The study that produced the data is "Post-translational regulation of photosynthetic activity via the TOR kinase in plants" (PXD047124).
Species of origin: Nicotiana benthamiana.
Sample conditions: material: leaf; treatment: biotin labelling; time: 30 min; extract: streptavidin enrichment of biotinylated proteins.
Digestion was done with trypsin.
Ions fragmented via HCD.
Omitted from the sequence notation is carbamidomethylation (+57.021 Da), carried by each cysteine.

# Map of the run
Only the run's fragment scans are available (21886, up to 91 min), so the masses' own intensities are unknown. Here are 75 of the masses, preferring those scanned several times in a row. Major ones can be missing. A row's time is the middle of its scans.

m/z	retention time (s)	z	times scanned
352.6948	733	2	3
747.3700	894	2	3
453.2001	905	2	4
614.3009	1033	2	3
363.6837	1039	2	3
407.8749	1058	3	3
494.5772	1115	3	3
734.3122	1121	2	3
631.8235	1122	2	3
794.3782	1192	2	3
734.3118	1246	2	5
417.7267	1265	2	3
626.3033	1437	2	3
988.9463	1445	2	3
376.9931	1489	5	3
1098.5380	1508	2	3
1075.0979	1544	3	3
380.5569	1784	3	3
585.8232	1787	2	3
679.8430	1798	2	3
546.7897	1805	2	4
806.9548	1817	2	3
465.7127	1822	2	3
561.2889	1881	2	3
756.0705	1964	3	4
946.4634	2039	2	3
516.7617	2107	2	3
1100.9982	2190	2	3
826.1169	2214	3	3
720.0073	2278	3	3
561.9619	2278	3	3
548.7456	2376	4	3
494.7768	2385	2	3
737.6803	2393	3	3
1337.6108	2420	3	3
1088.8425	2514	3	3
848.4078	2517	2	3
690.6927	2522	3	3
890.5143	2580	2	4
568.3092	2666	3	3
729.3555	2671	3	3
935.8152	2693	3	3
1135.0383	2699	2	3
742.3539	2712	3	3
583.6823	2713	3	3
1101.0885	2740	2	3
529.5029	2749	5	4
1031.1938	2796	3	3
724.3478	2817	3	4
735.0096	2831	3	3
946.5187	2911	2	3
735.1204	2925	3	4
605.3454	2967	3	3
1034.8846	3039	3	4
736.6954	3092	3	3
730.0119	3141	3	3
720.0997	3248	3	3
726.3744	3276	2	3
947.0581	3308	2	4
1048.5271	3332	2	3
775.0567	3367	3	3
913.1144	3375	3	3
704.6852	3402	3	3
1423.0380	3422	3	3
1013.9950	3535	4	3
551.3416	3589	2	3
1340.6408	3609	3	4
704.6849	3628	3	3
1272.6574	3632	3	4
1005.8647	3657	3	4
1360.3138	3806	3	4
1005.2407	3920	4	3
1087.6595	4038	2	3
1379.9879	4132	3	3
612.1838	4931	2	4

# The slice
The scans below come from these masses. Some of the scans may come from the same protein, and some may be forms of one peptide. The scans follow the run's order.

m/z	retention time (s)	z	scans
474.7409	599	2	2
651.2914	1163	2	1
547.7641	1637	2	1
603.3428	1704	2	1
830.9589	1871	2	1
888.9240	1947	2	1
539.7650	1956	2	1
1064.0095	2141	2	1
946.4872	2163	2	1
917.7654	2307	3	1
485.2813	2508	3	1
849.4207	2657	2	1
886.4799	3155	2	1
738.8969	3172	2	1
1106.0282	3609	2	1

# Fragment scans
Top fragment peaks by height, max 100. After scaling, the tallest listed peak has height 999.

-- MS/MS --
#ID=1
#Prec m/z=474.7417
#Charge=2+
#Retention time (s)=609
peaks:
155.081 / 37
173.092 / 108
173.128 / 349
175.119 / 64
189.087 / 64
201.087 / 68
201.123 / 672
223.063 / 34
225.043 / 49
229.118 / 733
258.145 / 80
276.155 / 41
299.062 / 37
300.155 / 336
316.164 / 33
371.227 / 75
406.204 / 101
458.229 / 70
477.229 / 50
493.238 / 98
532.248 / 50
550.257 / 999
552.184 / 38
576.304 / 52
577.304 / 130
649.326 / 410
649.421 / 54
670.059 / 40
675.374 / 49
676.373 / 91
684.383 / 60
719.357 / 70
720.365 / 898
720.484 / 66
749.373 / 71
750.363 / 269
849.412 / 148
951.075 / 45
Plausible peptides: {"VEAVGSSSGR": "very strong"}
From: a variant or close relative of Peptidyl-prolyl cis-trans isomerase (LOC104236415, A0A1U7XG51, Nicotiana sylvestris)
Peak assignments:
- 175.119: y1
- 406.204: y4
- 493.238: y5
- 550.257: y6
- 649.326: y7
- 720.365: y8
- 849.412: y9
- 229.118: b2
- 300.155: b3
- 532.248: y6-H2O
- 316.164: y7-H2O^2+
- 201.123: a2
- 173.092: int(EA-CO)
- 201.087: int(EA)

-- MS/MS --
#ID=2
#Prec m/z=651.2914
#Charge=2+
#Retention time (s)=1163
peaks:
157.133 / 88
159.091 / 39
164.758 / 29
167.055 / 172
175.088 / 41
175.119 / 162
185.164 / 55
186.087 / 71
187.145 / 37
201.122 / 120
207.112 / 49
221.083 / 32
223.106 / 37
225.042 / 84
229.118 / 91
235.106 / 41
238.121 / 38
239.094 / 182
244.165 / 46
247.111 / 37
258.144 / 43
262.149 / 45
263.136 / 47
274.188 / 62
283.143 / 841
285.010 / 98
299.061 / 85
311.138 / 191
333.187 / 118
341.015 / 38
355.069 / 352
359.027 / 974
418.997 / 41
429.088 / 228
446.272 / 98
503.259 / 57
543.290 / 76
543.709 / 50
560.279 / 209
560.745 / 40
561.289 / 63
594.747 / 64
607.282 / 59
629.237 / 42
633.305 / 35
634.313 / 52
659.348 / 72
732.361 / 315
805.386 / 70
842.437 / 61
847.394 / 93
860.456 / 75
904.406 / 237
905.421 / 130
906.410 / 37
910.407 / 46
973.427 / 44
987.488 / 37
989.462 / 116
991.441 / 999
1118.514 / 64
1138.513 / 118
Plausible peptides: {"YFSGDGNDIASR": "very strong"}
From: Probable quinone oxidoreductase isoform X1 (LOC104222915, A0A1U7WD16, Nicotiana sylvestris)
Peak assignments:
- 175.119: y1
- 262.149: y2
- 333.187: y3
- 446.272: y4
- 561.289: y5
- 732.361: y7
- 847.394: y8
- 904.406: y9
- 991.441: y10
- 1138.513: y11
- 311.138: b2
- 543.290: y5-H2O
- 973.427: y10-H2O
- 560.745: y11-H2O^2+
- 283.143: a2
- 201.122: int(DI-CO)
- 207.112: int(FS-CO)
- 229.118: int(DI)
- 235.106: int(FS)

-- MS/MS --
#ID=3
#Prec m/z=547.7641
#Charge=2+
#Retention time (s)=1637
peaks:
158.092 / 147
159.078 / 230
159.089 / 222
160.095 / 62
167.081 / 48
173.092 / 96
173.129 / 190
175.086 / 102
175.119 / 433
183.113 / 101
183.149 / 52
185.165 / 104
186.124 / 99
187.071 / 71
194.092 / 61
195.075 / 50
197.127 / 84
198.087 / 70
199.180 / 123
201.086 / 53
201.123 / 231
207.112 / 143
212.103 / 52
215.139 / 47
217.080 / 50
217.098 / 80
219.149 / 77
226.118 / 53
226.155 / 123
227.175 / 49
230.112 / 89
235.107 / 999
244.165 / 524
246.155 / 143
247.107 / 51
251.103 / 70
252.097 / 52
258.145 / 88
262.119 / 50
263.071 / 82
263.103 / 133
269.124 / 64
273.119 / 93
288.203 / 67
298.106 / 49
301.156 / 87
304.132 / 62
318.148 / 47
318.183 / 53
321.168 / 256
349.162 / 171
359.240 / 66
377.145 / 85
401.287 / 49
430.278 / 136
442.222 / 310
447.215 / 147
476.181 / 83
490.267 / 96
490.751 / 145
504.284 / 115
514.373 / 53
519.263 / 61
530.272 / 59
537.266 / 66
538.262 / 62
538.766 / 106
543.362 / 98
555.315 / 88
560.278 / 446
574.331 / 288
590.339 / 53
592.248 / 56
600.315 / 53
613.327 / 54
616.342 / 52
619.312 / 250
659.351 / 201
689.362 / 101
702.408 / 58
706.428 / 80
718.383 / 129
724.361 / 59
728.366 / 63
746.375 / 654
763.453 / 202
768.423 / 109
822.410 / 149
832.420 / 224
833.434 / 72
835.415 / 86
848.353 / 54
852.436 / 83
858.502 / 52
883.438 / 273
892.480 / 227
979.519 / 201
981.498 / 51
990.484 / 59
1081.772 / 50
Plausible peptides: {"DFNVDM(ox)IPK": "very strong"}
From: Guanosine nucleotide diphosphate dissociation inhibitor (LOC104210726, A0A1U7UZ28, Nicotiana sylvestris)
Peak assignments:
- 244.165: y2
- 504.284: y4
- 619.312: y5
- 718.383: y6
- 832.420: y7
- 263.103: b2
- 377.145: b3
- 226.155: y2-H2O
- 555.315: y5-CH4SO
- 301.156: y5-H2O^2+
- 768.423: y7-CH4SO
- 235.107: a2
- 476.181: int(NVDM(ox))
Looks chimeric with: LSEGYLALAR [z=2] - y1 175.119, b2 201.123, y2 246.155, y3 359.240, y4 430.278, y5 543.362, y6 706.428, y9 979.519

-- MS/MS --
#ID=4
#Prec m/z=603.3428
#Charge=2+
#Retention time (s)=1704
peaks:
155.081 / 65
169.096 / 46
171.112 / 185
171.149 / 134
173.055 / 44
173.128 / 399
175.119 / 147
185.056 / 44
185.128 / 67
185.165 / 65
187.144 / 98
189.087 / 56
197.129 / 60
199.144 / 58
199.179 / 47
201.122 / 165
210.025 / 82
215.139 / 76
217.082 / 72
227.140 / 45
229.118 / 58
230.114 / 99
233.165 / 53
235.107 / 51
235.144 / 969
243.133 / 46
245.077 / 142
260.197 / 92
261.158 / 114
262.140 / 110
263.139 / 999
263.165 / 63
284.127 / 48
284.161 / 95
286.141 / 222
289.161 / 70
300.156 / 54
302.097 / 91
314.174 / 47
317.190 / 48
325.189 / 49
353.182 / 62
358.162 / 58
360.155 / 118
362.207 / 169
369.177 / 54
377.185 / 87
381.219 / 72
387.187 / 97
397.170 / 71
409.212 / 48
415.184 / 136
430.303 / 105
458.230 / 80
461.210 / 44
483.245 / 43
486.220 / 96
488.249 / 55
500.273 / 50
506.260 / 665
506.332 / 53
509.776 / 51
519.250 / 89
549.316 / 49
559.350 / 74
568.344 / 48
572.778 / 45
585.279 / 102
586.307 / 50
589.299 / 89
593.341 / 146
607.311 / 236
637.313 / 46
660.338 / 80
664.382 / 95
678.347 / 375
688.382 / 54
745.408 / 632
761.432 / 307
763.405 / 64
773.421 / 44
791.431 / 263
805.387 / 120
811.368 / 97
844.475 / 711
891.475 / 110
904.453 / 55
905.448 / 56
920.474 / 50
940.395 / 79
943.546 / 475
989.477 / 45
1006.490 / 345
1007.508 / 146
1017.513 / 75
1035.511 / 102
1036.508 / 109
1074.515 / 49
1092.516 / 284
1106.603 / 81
Plausible peptides: {"VYVVGEEGILK": "very strong"}
From: Phosphoglycolate phosphatase 1A, chloroplastic (LOC107759700, A0AC58SHY4, Nicotiana tabacum)
Peak assignments:
- 260.197: y2
- 430.303: y4
- 559.350: y5
- 688.382: y6
- 745.408: y7
- 844.475: y8
- 943.546: y9
- 1106.603: y10
- 263.139: b2
- 362.207: b3
- 235.144: a2
- 300.156: int(EGI)
Looks chimeric with: LGDELATPFDK [z=2] - b2 171.112, y2 262.140, b3 286.141, b4 415.184, y4 506.260, y5 607.311, y6 678.347, y7 791.431, y8 920.474, y10 1092.516

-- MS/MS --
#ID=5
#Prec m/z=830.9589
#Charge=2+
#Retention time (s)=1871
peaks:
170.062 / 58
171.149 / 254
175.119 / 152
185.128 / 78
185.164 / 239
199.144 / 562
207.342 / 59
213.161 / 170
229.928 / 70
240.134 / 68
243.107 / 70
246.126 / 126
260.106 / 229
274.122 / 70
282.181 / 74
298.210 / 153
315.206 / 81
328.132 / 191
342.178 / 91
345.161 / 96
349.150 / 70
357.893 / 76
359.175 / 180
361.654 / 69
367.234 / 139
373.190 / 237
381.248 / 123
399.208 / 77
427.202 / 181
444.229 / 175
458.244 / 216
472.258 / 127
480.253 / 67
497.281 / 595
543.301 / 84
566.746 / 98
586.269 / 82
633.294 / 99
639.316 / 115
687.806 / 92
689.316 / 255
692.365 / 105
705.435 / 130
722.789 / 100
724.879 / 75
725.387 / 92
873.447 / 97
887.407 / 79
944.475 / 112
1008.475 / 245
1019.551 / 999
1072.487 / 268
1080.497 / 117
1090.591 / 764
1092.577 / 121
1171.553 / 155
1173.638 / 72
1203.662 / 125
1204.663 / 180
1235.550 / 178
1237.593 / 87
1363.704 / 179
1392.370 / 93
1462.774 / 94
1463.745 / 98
Plausible peptides: {"VVVCIAPTYAQQLAK": "strong"}
From: Probable quinone oxidoreductase isoform X1 (LOC104222915, A0A1U7WD16, Nicotiana sylvestris)
Peak assignments:
- 1019.551: y9
- 1090.591: y10
- 1203.662: y11
- 1363.704: y12
- 1462.774: y13
- 199.144: b2
- 298.210: b3
- 458.244: b4
- 171.149: a2
- 282.181: int(IAP)
- 345.161: int(CIA)
- 359.175: int(VVC)
- 373.190: int(VCI)
- 444.229: int(VCIA)
- 472.258: int(VVCI)
- 1204.663: y11 isotope

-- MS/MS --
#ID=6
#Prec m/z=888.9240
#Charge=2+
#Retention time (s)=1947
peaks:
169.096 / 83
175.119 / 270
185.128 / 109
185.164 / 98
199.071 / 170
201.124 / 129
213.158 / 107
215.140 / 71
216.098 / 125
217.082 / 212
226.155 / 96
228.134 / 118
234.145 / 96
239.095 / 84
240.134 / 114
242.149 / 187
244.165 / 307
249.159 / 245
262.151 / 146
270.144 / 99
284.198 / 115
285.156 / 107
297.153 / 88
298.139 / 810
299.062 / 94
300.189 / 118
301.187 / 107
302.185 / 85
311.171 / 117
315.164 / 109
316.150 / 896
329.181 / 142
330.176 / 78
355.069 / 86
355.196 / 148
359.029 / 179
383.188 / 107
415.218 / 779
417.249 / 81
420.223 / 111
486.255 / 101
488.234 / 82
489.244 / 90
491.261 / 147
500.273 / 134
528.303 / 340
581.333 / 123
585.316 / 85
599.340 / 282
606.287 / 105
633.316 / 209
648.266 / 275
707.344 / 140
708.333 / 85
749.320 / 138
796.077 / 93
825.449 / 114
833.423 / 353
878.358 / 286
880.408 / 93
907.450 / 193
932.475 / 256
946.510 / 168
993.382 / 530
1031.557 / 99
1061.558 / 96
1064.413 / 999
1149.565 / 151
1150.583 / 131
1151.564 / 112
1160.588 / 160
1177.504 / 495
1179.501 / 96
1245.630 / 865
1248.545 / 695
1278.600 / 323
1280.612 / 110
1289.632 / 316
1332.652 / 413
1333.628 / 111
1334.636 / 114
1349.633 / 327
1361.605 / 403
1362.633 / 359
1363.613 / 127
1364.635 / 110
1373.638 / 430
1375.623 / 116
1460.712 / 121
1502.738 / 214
Plausible peptides: {"GGIGCSPSDLSISELER": "strong"}
From: Glutamate dehydrogenase (LOC104217259, A0A1U7VHC4, Nicotiana sylvestris)
Peak assignments:
- 175.119: y1
- 417.249: y3
- 633.316: y5
- 833.423: y7
- 946.510: y8
- 1061.558: y9
- 1245.630: y11
- 1332.652: y12
- 228.134: b3
- 285.156: b4
- 880.408: parent-NH3^2+
Looks chimeric with: DTVVIALADETCDEPK [z=2] - b2 217.082, y2 244.165, b3 316.150, b4 415.218, y4 488.234, b5 528.303, b6 599.340, y5 648.266, y7 878.358, y8 993.382, y9 1064.413, y10 1177.504, y11 1248.545

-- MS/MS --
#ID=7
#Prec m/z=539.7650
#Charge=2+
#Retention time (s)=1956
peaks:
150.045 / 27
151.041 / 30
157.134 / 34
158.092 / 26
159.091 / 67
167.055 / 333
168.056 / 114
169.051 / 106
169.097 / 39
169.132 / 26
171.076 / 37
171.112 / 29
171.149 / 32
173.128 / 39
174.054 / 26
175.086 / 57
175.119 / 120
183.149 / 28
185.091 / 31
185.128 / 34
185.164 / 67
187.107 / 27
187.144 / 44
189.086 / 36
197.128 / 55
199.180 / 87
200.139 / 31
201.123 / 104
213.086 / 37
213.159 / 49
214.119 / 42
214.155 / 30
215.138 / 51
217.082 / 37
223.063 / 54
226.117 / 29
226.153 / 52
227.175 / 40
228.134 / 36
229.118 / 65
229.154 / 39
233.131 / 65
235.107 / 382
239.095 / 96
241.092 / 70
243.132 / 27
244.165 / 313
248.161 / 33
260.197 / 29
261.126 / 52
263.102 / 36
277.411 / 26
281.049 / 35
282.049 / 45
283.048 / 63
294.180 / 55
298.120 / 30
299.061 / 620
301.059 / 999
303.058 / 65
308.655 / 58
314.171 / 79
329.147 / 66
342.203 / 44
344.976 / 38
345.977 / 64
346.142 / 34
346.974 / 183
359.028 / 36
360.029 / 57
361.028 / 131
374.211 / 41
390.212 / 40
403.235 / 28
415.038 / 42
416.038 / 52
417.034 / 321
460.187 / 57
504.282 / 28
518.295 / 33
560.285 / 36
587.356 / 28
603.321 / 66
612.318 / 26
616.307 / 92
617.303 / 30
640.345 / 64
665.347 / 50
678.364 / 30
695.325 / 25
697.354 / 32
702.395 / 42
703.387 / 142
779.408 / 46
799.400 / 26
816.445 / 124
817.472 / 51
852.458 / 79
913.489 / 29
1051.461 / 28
Relative to scan 3, this peptide measures about 16.00 Da lighter. Shared peaks include that scan's b2 and y2. Shifted by that mass: that scan's y5 to 603.321, y6 to 702.395.
Plausible peptides: {"DFNVDMIPK": "strong"}
From: Guanosine nucleotide diphosphate dissociation inhibitor (LOC104210726, A0A1U7UZ28, Nicotiana sylvestris)
Peak assignments:
- 244.165: y2
- 603.321: y5
- 702.395: y6
- 816.445: y7
- 263.102: b2
- 799.400: y7-NH3
- 235.107: a2

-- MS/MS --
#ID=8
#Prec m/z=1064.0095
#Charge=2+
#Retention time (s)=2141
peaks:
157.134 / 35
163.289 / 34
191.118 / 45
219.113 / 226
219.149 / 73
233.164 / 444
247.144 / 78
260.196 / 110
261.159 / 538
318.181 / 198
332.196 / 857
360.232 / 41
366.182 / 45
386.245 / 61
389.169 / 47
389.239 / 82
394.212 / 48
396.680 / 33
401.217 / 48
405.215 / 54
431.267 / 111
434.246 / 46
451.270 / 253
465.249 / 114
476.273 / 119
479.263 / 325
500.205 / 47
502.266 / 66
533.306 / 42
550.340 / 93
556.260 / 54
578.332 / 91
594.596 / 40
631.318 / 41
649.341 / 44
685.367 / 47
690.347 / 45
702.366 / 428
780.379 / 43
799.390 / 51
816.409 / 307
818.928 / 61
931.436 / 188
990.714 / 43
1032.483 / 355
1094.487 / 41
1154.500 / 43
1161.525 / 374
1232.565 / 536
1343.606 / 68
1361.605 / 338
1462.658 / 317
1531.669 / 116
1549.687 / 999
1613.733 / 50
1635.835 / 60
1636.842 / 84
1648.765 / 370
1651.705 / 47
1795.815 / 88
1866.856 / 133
Plausible peptides: {"FIAFVSTEAETDNPESELK": "very strong"}
From: Guanosine nucleotide diphosphate dissociation inhibitor (LOC104210726, A0A1U7UZ28, Nicotiana sylvestris)
Peak assignments:
- 260.196: y2
- 389.239: y3
- 476.273: y4
- 702.366: y6
- 816.409: y7
- 931.436: y8
- 1032.483: y9
- 1161.525: y10
- 1232.565: y11
- 1361.605: y12
- 1462.658: y13
- 1549.687: y14
- 1648.765: y15
- 1795.815: y16
- 1866.856: y17
- 261.159: b2
- 332.196: b3
- 479.263: b4
- 578.332: b5
- 1343.606: y12-H2O
- 1531.669: y14-H2O
- 233.164: a2
- 451.270: a4
- 550.340: a5
- 191.118: int(AF-CO)
- 219.113: int(AF)
- 219.149: int(FV-CO)
- 247.144: int(FV)
- 318.181: int(AFV)
- 405.215: int(AFVS)
- 431.267: int(IAFV)
- 556.260: int(PESEL)

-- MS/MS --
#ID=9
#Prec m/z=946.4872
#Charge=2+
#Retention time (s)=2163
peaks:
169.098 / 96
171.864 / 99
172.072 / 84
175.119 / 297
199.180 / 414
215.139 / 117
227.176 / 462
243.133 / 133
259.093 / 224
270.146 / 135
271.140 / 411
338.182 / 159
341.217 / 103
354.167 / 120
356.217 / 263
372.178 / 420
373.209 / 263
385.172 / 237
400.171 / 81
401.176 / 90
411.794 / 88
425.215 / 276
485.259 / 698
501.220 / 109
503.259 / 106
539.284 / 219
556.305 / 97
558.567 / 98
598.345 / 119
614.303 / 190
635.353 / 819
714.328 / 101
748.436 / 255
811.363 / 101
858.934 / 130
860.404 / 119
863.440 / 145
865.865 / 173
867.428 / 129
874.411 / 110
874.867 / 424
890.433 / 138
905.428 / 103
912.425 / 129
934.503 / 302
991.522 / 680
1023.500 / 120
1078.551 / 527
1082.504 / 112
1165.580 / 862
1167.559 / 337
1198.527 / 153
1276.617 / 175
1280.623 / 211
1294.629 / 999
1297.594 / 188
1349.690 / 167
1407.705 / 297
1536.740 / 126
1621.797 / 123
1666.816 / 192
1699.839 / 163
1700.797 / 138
Plausible peptides: {"LIEEIESSGGELPLSYR": "very strong"}
From: UDP-glucose:glycoprotein glucosyltransferase isoform X1 (LOC104229126, A0A1U7WZG3, Nicotiana sylvestris)
Peak assignments:
- 175.119: y1
- 338.182: y2
- 425.215: y3
- 635.353: y5
- 748.436: y6
- 934.503: y8
- 991.522: y9
- 1078.551: y10
- 1165.580: y11
- 1294.629: y12
- 1407.705: y13
- 1536.740: y14
- 227.176: b2
- 356.217: b3
- 485.259: b4
- 598.345: b5
- 1276.617: y12-H2O
- 1699.839: b16-H2O
- 199.180: a2
- 215.139: int(IE-CO)
- 243.133: int(IE)
- 259.093: int(EE)
- 354.167: int(IEE-H2O)
- 372.178: int(IEE)
- 501.220: int(EEIE)

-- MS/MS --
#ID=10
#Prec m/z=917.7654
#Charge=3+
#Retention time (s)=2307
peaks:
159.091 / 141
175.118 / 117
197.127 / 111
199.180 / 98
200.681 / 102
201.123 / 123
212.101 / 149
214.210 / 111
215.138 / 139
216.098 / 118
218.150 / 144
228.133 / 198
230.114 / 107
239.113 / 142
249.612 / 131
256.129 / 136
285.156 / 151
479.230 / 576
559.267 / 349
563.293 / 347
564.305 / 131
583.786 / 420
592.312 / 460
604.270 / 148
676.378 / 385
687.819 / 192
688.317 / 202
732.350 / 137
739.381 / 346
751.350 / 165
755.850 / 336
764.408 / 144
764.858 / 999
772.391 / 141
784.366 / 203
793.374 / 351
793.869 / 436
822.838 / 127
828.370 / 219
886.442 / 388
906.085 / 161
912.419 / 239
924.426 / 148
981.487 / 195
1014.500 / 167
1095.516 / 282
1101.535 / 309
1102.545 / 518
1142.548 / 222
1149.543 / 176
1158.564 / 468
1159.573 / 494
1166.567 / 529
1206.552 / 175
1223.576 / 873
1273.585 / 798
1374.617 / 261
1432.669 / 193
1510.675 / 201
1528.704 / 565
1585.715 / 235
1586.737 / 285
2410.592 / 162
Plausible peptides: {"HTGPGILSM(ox)ANAGPGTN(deam)GSQFFICTAK": "very strong"}
From: Peptidyl-prolyl cis-trans isomerase (LOC104236415, A0A1U7XG51, Nicotiana sylvestris)
Peak assignments:
- 218.150: y2
- 479.230: y4
- 592.312: y5
- 739.381: y6
- 886.442: y7
- 1014.500: y8
- 1101.535: y9
- 1158.564: y10
- 1273.585: y11
- 1374.617: y12
- 687.819: y12^2+
- 1528.704: y14
- 764.858: y14^2+
- 1585.715: y15
- 793.374: y15^2+
- 239.113: b2
- 563.293: b6
- 676.378: b7
- 981.487: b10
- 1095.516: b11
- 1166.567: b12
- 583.786: b12^2+
- 1223.576: b13
- 201.123: y2-NH3
- 1510.675: y14-H2O
- 755.850: y14-H2O^2+
- 784.366: y15-H2O^2+
- 912.419: y18-H2O^2+
- 1142.548: y22-H2O^2+
- 1149.543: b12-NH3
- 1206.552: b13-NH3
- 924.426: b20-H2O^2+
- 212.101: int(GPG)
- 216.098: int(SQ)
- 256.129: int(TGP)
- 688.317: y12^2+ isotope
- 793.869: y15^2+ isotope
- 1159.573: y10 isotope

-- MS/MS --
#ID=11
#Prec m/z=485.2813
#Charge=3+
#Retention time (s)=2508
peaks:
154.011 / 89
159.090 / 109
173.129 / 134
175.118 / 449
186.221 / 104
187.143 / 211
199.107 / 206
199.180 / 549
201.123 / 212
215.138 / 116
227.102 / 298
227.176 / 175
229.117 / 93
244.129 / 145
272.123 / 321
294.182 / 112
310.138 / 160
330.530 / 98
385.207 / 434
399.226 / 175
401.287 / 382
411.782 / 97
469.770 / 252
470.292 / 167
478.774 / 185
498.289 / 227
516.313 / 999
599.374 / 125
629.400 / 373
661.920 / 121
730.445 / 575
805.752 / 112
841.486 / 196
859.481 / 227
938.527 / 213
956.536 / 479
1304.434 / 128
Plausible peptides: {"LIDGVPETLDLLR": "very strong"}
From: Phosphoglycolate phosphatase 1A, chloroplastic (LOC107759700, A0AC58SHY4, Nicotiana tabacum)
Peak assignments:
- 175.118: y1
- 401.287: y3
- 516.313: y4
- 629.400: y5
- 730.445: y6
- 859.481: y7
- 956.536: y8
- 478.774: y8^2+
- 227.176: b2
- 399.226: b4
- 498.289: b5
- 938.527: b9
- 841.486: y7-H2O
- 469.770: y8-H2O^2+
- 199.180: a2
- 187.143: int(TL-CO)
- 199.107: int(PE-CO)
- 201.123: int(ID-CO)
- 215.138: int(TL)
- 227.102: int(PE)
- 229.117: int(ID)
- 272.123: int(DGV)
- 385.207: int(IDGV)

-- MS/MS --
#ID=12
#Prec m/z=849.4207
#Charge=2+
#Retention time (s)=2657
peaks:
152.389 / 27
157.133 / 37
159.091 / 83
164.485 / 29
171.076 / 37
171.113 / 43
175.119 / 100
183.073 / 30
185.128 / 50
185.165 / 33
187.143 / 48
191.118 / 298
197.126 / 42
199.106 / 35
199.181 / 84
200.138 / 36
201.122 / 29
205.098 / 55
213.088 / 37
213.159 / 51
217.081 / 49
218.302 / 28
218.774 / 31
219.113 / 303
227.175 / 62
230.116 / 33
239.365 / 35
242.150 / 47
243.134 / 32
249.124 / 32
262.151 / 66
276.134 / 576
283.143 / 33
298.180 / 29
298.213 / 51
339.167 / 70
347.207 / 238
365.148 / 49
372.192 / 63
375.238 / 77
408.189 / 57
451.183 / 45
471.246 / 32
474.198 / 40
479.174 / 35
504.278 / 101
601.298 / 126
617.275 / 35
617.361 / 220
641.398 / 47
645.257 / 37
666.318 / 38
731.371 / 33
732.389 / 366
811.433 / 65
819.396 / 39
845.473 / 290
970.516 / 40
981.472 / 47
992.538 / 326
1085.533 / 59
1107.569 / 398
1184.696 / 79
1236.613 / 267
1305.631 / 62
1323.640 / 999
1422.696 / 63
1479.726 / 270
Plausible peptides: {"AFGVSEDFIDLELSR": "very strong"}
From: 26S proteasome regulatory subunit RPN7 (LOC104230588, A0A1U7WT12, Nicotiana sylvestris)
Peak assignments:
- 175.119: y1
- 262.151: y2
- 375.238: y3
- 504.278: y4
- 617.361: y5
- 732.389: y6
- 845.473: y7
- 992.538: y8
- 1107.569: y9
- 1236.613: y10
- 1323.640: y11
- 1479.726: y13
- 219.113: b2
- 276.134: b3
- 1305.631: y11-H2O
- 731.371: y13-H2O^2+
- 191.118: a2
- 201.122: int(LS)
- 205.098: int(FG)
- 217.081: int(SE)
- 243.134: int(LE)
- 471.246: int(IDLE)
- 479.174: int(SEDF)

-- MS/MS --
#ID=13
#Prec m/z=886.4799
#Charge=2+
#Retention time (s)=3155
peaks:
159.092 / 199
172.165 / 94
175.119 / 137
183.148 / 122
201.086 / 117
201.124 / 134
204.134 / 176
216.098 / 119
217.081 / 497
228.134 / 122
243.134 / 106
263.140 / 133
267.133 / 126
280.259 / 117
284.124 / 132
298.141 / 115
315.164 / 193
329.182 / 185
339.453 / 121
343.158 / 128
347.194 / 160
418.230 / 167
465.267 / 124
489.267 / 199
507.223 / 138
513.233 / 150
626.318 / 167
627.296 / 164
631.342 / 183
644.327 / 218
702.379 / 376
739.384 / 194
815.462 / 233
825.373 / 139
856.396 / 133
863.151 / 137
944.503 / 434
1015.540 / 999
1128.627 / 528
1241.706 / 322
Plausible peptides: {"SEVSQLIAELAAAAAAEK": "very strong"}
From: Uncharacterized protein LOC104210232 (LOC104210232, A0A1U7UT42, Nicotiana sylvestris)
Peak assignments:
- 347.194: y3
- 418.230: y4
- 489.267: y5
- 631.342: y7
- 702.379: y8
- 815.462: y9
- 944.503: y10
- 1015.540: y11
- 1128.627: y12
- 1241.706: y13
- 217.081: b2
- 644.327: b6
- 329.182: y3-H2O
- 298.141: b3-H2O
- 513.233: b5-H2O
- 626.318: b6-H2O
- 627.296: b6-NH3
- 201.086: int(AE)
- 216.098: int(SQ)
- 243.134: int(EL)
- 315.164: int(VSQ)

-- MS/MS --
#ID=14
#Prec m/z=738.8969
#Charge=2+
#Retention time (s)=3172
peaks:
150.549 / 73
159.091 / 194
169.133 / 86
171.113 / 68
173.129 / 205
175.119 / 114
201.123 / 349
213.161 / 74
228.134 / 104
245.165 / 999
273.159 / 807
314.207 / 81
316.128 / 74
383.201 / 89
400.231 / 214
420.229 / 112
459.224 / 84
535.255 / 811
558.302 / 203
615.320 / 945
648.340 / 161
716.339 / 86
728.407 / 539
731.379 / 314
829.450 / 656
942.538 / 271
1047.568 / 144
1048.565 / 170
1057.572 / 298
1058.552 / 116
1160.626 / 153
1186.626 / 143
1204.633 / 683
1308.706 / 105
Plausible peptides: {"(+26)-VFFDLTIGGTPAGR": "strong"}
From: Peptidyl-prolyl cis-trans isomerase (LOC104236415, A0A1U7XG51, Nicotiana sylvestris)
Peak assignments:
- 175.119: y1
- 400.231: y4
- 558.302: y6
- 615.320: y7
- 728.407: y8
- 829.450: y9
- 942.538: y10
- 1057.572: y11
- 1204.633: y12
- 273.159: b2
- 420.229: b3
- 535.255: b4
- 648.340: b5
- 383.201: y4-NH3
- 1186.626: y12-H2O
- 731.379: b6-H2O
- 245.165: a2
- 171.113: int(IG)
- 228.134: int(IGG)

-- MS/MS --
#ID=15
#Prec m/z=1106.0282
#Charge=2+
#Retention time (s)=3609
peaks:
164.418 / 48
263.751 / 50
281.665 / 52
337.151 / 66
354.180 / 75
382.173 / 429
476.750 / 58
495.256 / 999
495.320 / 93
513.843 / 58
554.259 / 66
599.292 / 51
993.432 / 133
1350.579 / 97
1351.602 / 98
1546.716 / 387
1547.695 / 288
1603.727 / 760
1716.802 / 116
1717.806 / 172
Plausible peptides: {"(pyro)-QGVNLLGPVDEIFYETYDR": "strong"}
From: Guanosine nucleotide diphosphate dissociation inhibitor (LOC104210726, A0A1U7UZ28, Nicotiana sylvestris)
Peak assignments:
- 554.259: y4
- 993.432: y7
- 1350.579: y10
- 1546.716: y12
- 1603.727: y13
- 1716.802: y14
- 382.173: b4
- 495.256: b5
- 354.180: a4
- 1717.806: y14 isotope

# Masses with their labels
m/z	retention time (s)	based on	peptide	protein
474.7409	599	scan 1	VEAVGSSSGR	a variant or close relative of Peptidyl-prolyl cis-trans isomerase (A0A1U7XG51)
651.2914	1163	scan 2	YFSGDGNDIASR	Probable quinone oxidoreductase isoform X1 (A0A1U7WD16)
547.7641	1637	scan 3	DFNVDM(ox)IPK	Guanosine nucleotide diphosphate dissociation inhibitor (A0A1U7UZ28)
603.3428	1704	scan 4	VYVVGEEGILK	Phosphoglycolate phosphatase 1A, chloroplastic (A0AC58SHY4)
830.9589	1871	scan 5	VVVCIAPTYAQQLAK	Probable quinone oxidoreductase isoform X1 (A0A1U7WD16)
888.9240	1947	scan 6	GGIGCSPSDLSISELER	Glutamate dehydrogenase (A0A1U7VHC4)
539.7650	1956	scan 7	DFNVDMIPK	Guanosine nucleotide diphosphate dissociation inhibitor (A0A1U7UZ28)
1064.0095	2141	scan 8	FIAFVSTEAETDNPESELK	Guanosine nucleotide diphosphate dissociation inhibitor (A0A1U7UZ28)
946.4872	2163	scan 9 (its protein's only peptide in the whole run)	LIEEIESSGGELPLSYR	UDP-glucose:glycoprotein glucosyltransferase isoform X1 (A0A1U7WZG3) (rests on one peptide)
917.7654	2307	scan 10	HTGPGILSM(ox)ANAGPGTN(deam)GSQFFICTAK	Peptidyl-prolyl cis-trans isomerase (A0A1U7XG51)
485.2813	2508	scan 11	LIDGVPETLDLLR	Phosphoglycolate phosphatase 1A, chloroplastic (A0AC58SHY4)
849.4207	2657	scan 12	AFGVSEDFIDLELSR	26S proteasome regulatory subunit RPN7 (A0A1U7WT12)
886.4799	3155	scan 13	SEVSQLIAELAAAAAAEK	Uncharacterized protein LOC104210232 (A0A1U7UT42)
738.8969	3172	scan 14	(+26)-VFFDLTIGGTPAGR	Peptidyl-prolyl cis-trans isomerase (A0A1U7XG51)
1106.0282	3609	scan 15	(pyro)-QGVNLLGPVDEIFYETYDR	Guanosine nucleotide diphosphate dissociation inhibitor (A0A1U7UZ28)

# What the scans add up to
- Scans 1, 10 and 14: 3 peptides of Peptidyl-prolyl cis-trans isomerase (LOC104236415, A0A1U7XG51, Nicotiana sylvestris) or of its close relatives.
- Scans 2 and 5: 2 peptides of Probable quinone oxidoreductase isoform X1 (LOC104222915, A0A1U7WD16, Nicotiana sylvestris). These scans cover residues 341-352 and 619-633 of its 634 residues.
- Scans 3, 7, 8 and 15: 3 peptides of Guanosine nucleotide diphosphate dissociation inhibitor (LOC104210726, A0A1U7UZ28, Nicotiana sylvestris). These scans cover residues 70-78 and 350-387 of its 444 residues.
- Scans 4 and 11: 2 peptides of Phosphoglycolate phosphatase 1A, chloroplastic (LOC107759700, A0AC58SHY4, Nicotiana tabacum). These scans cover residues 96-108 and 166-176 of its 362 residues.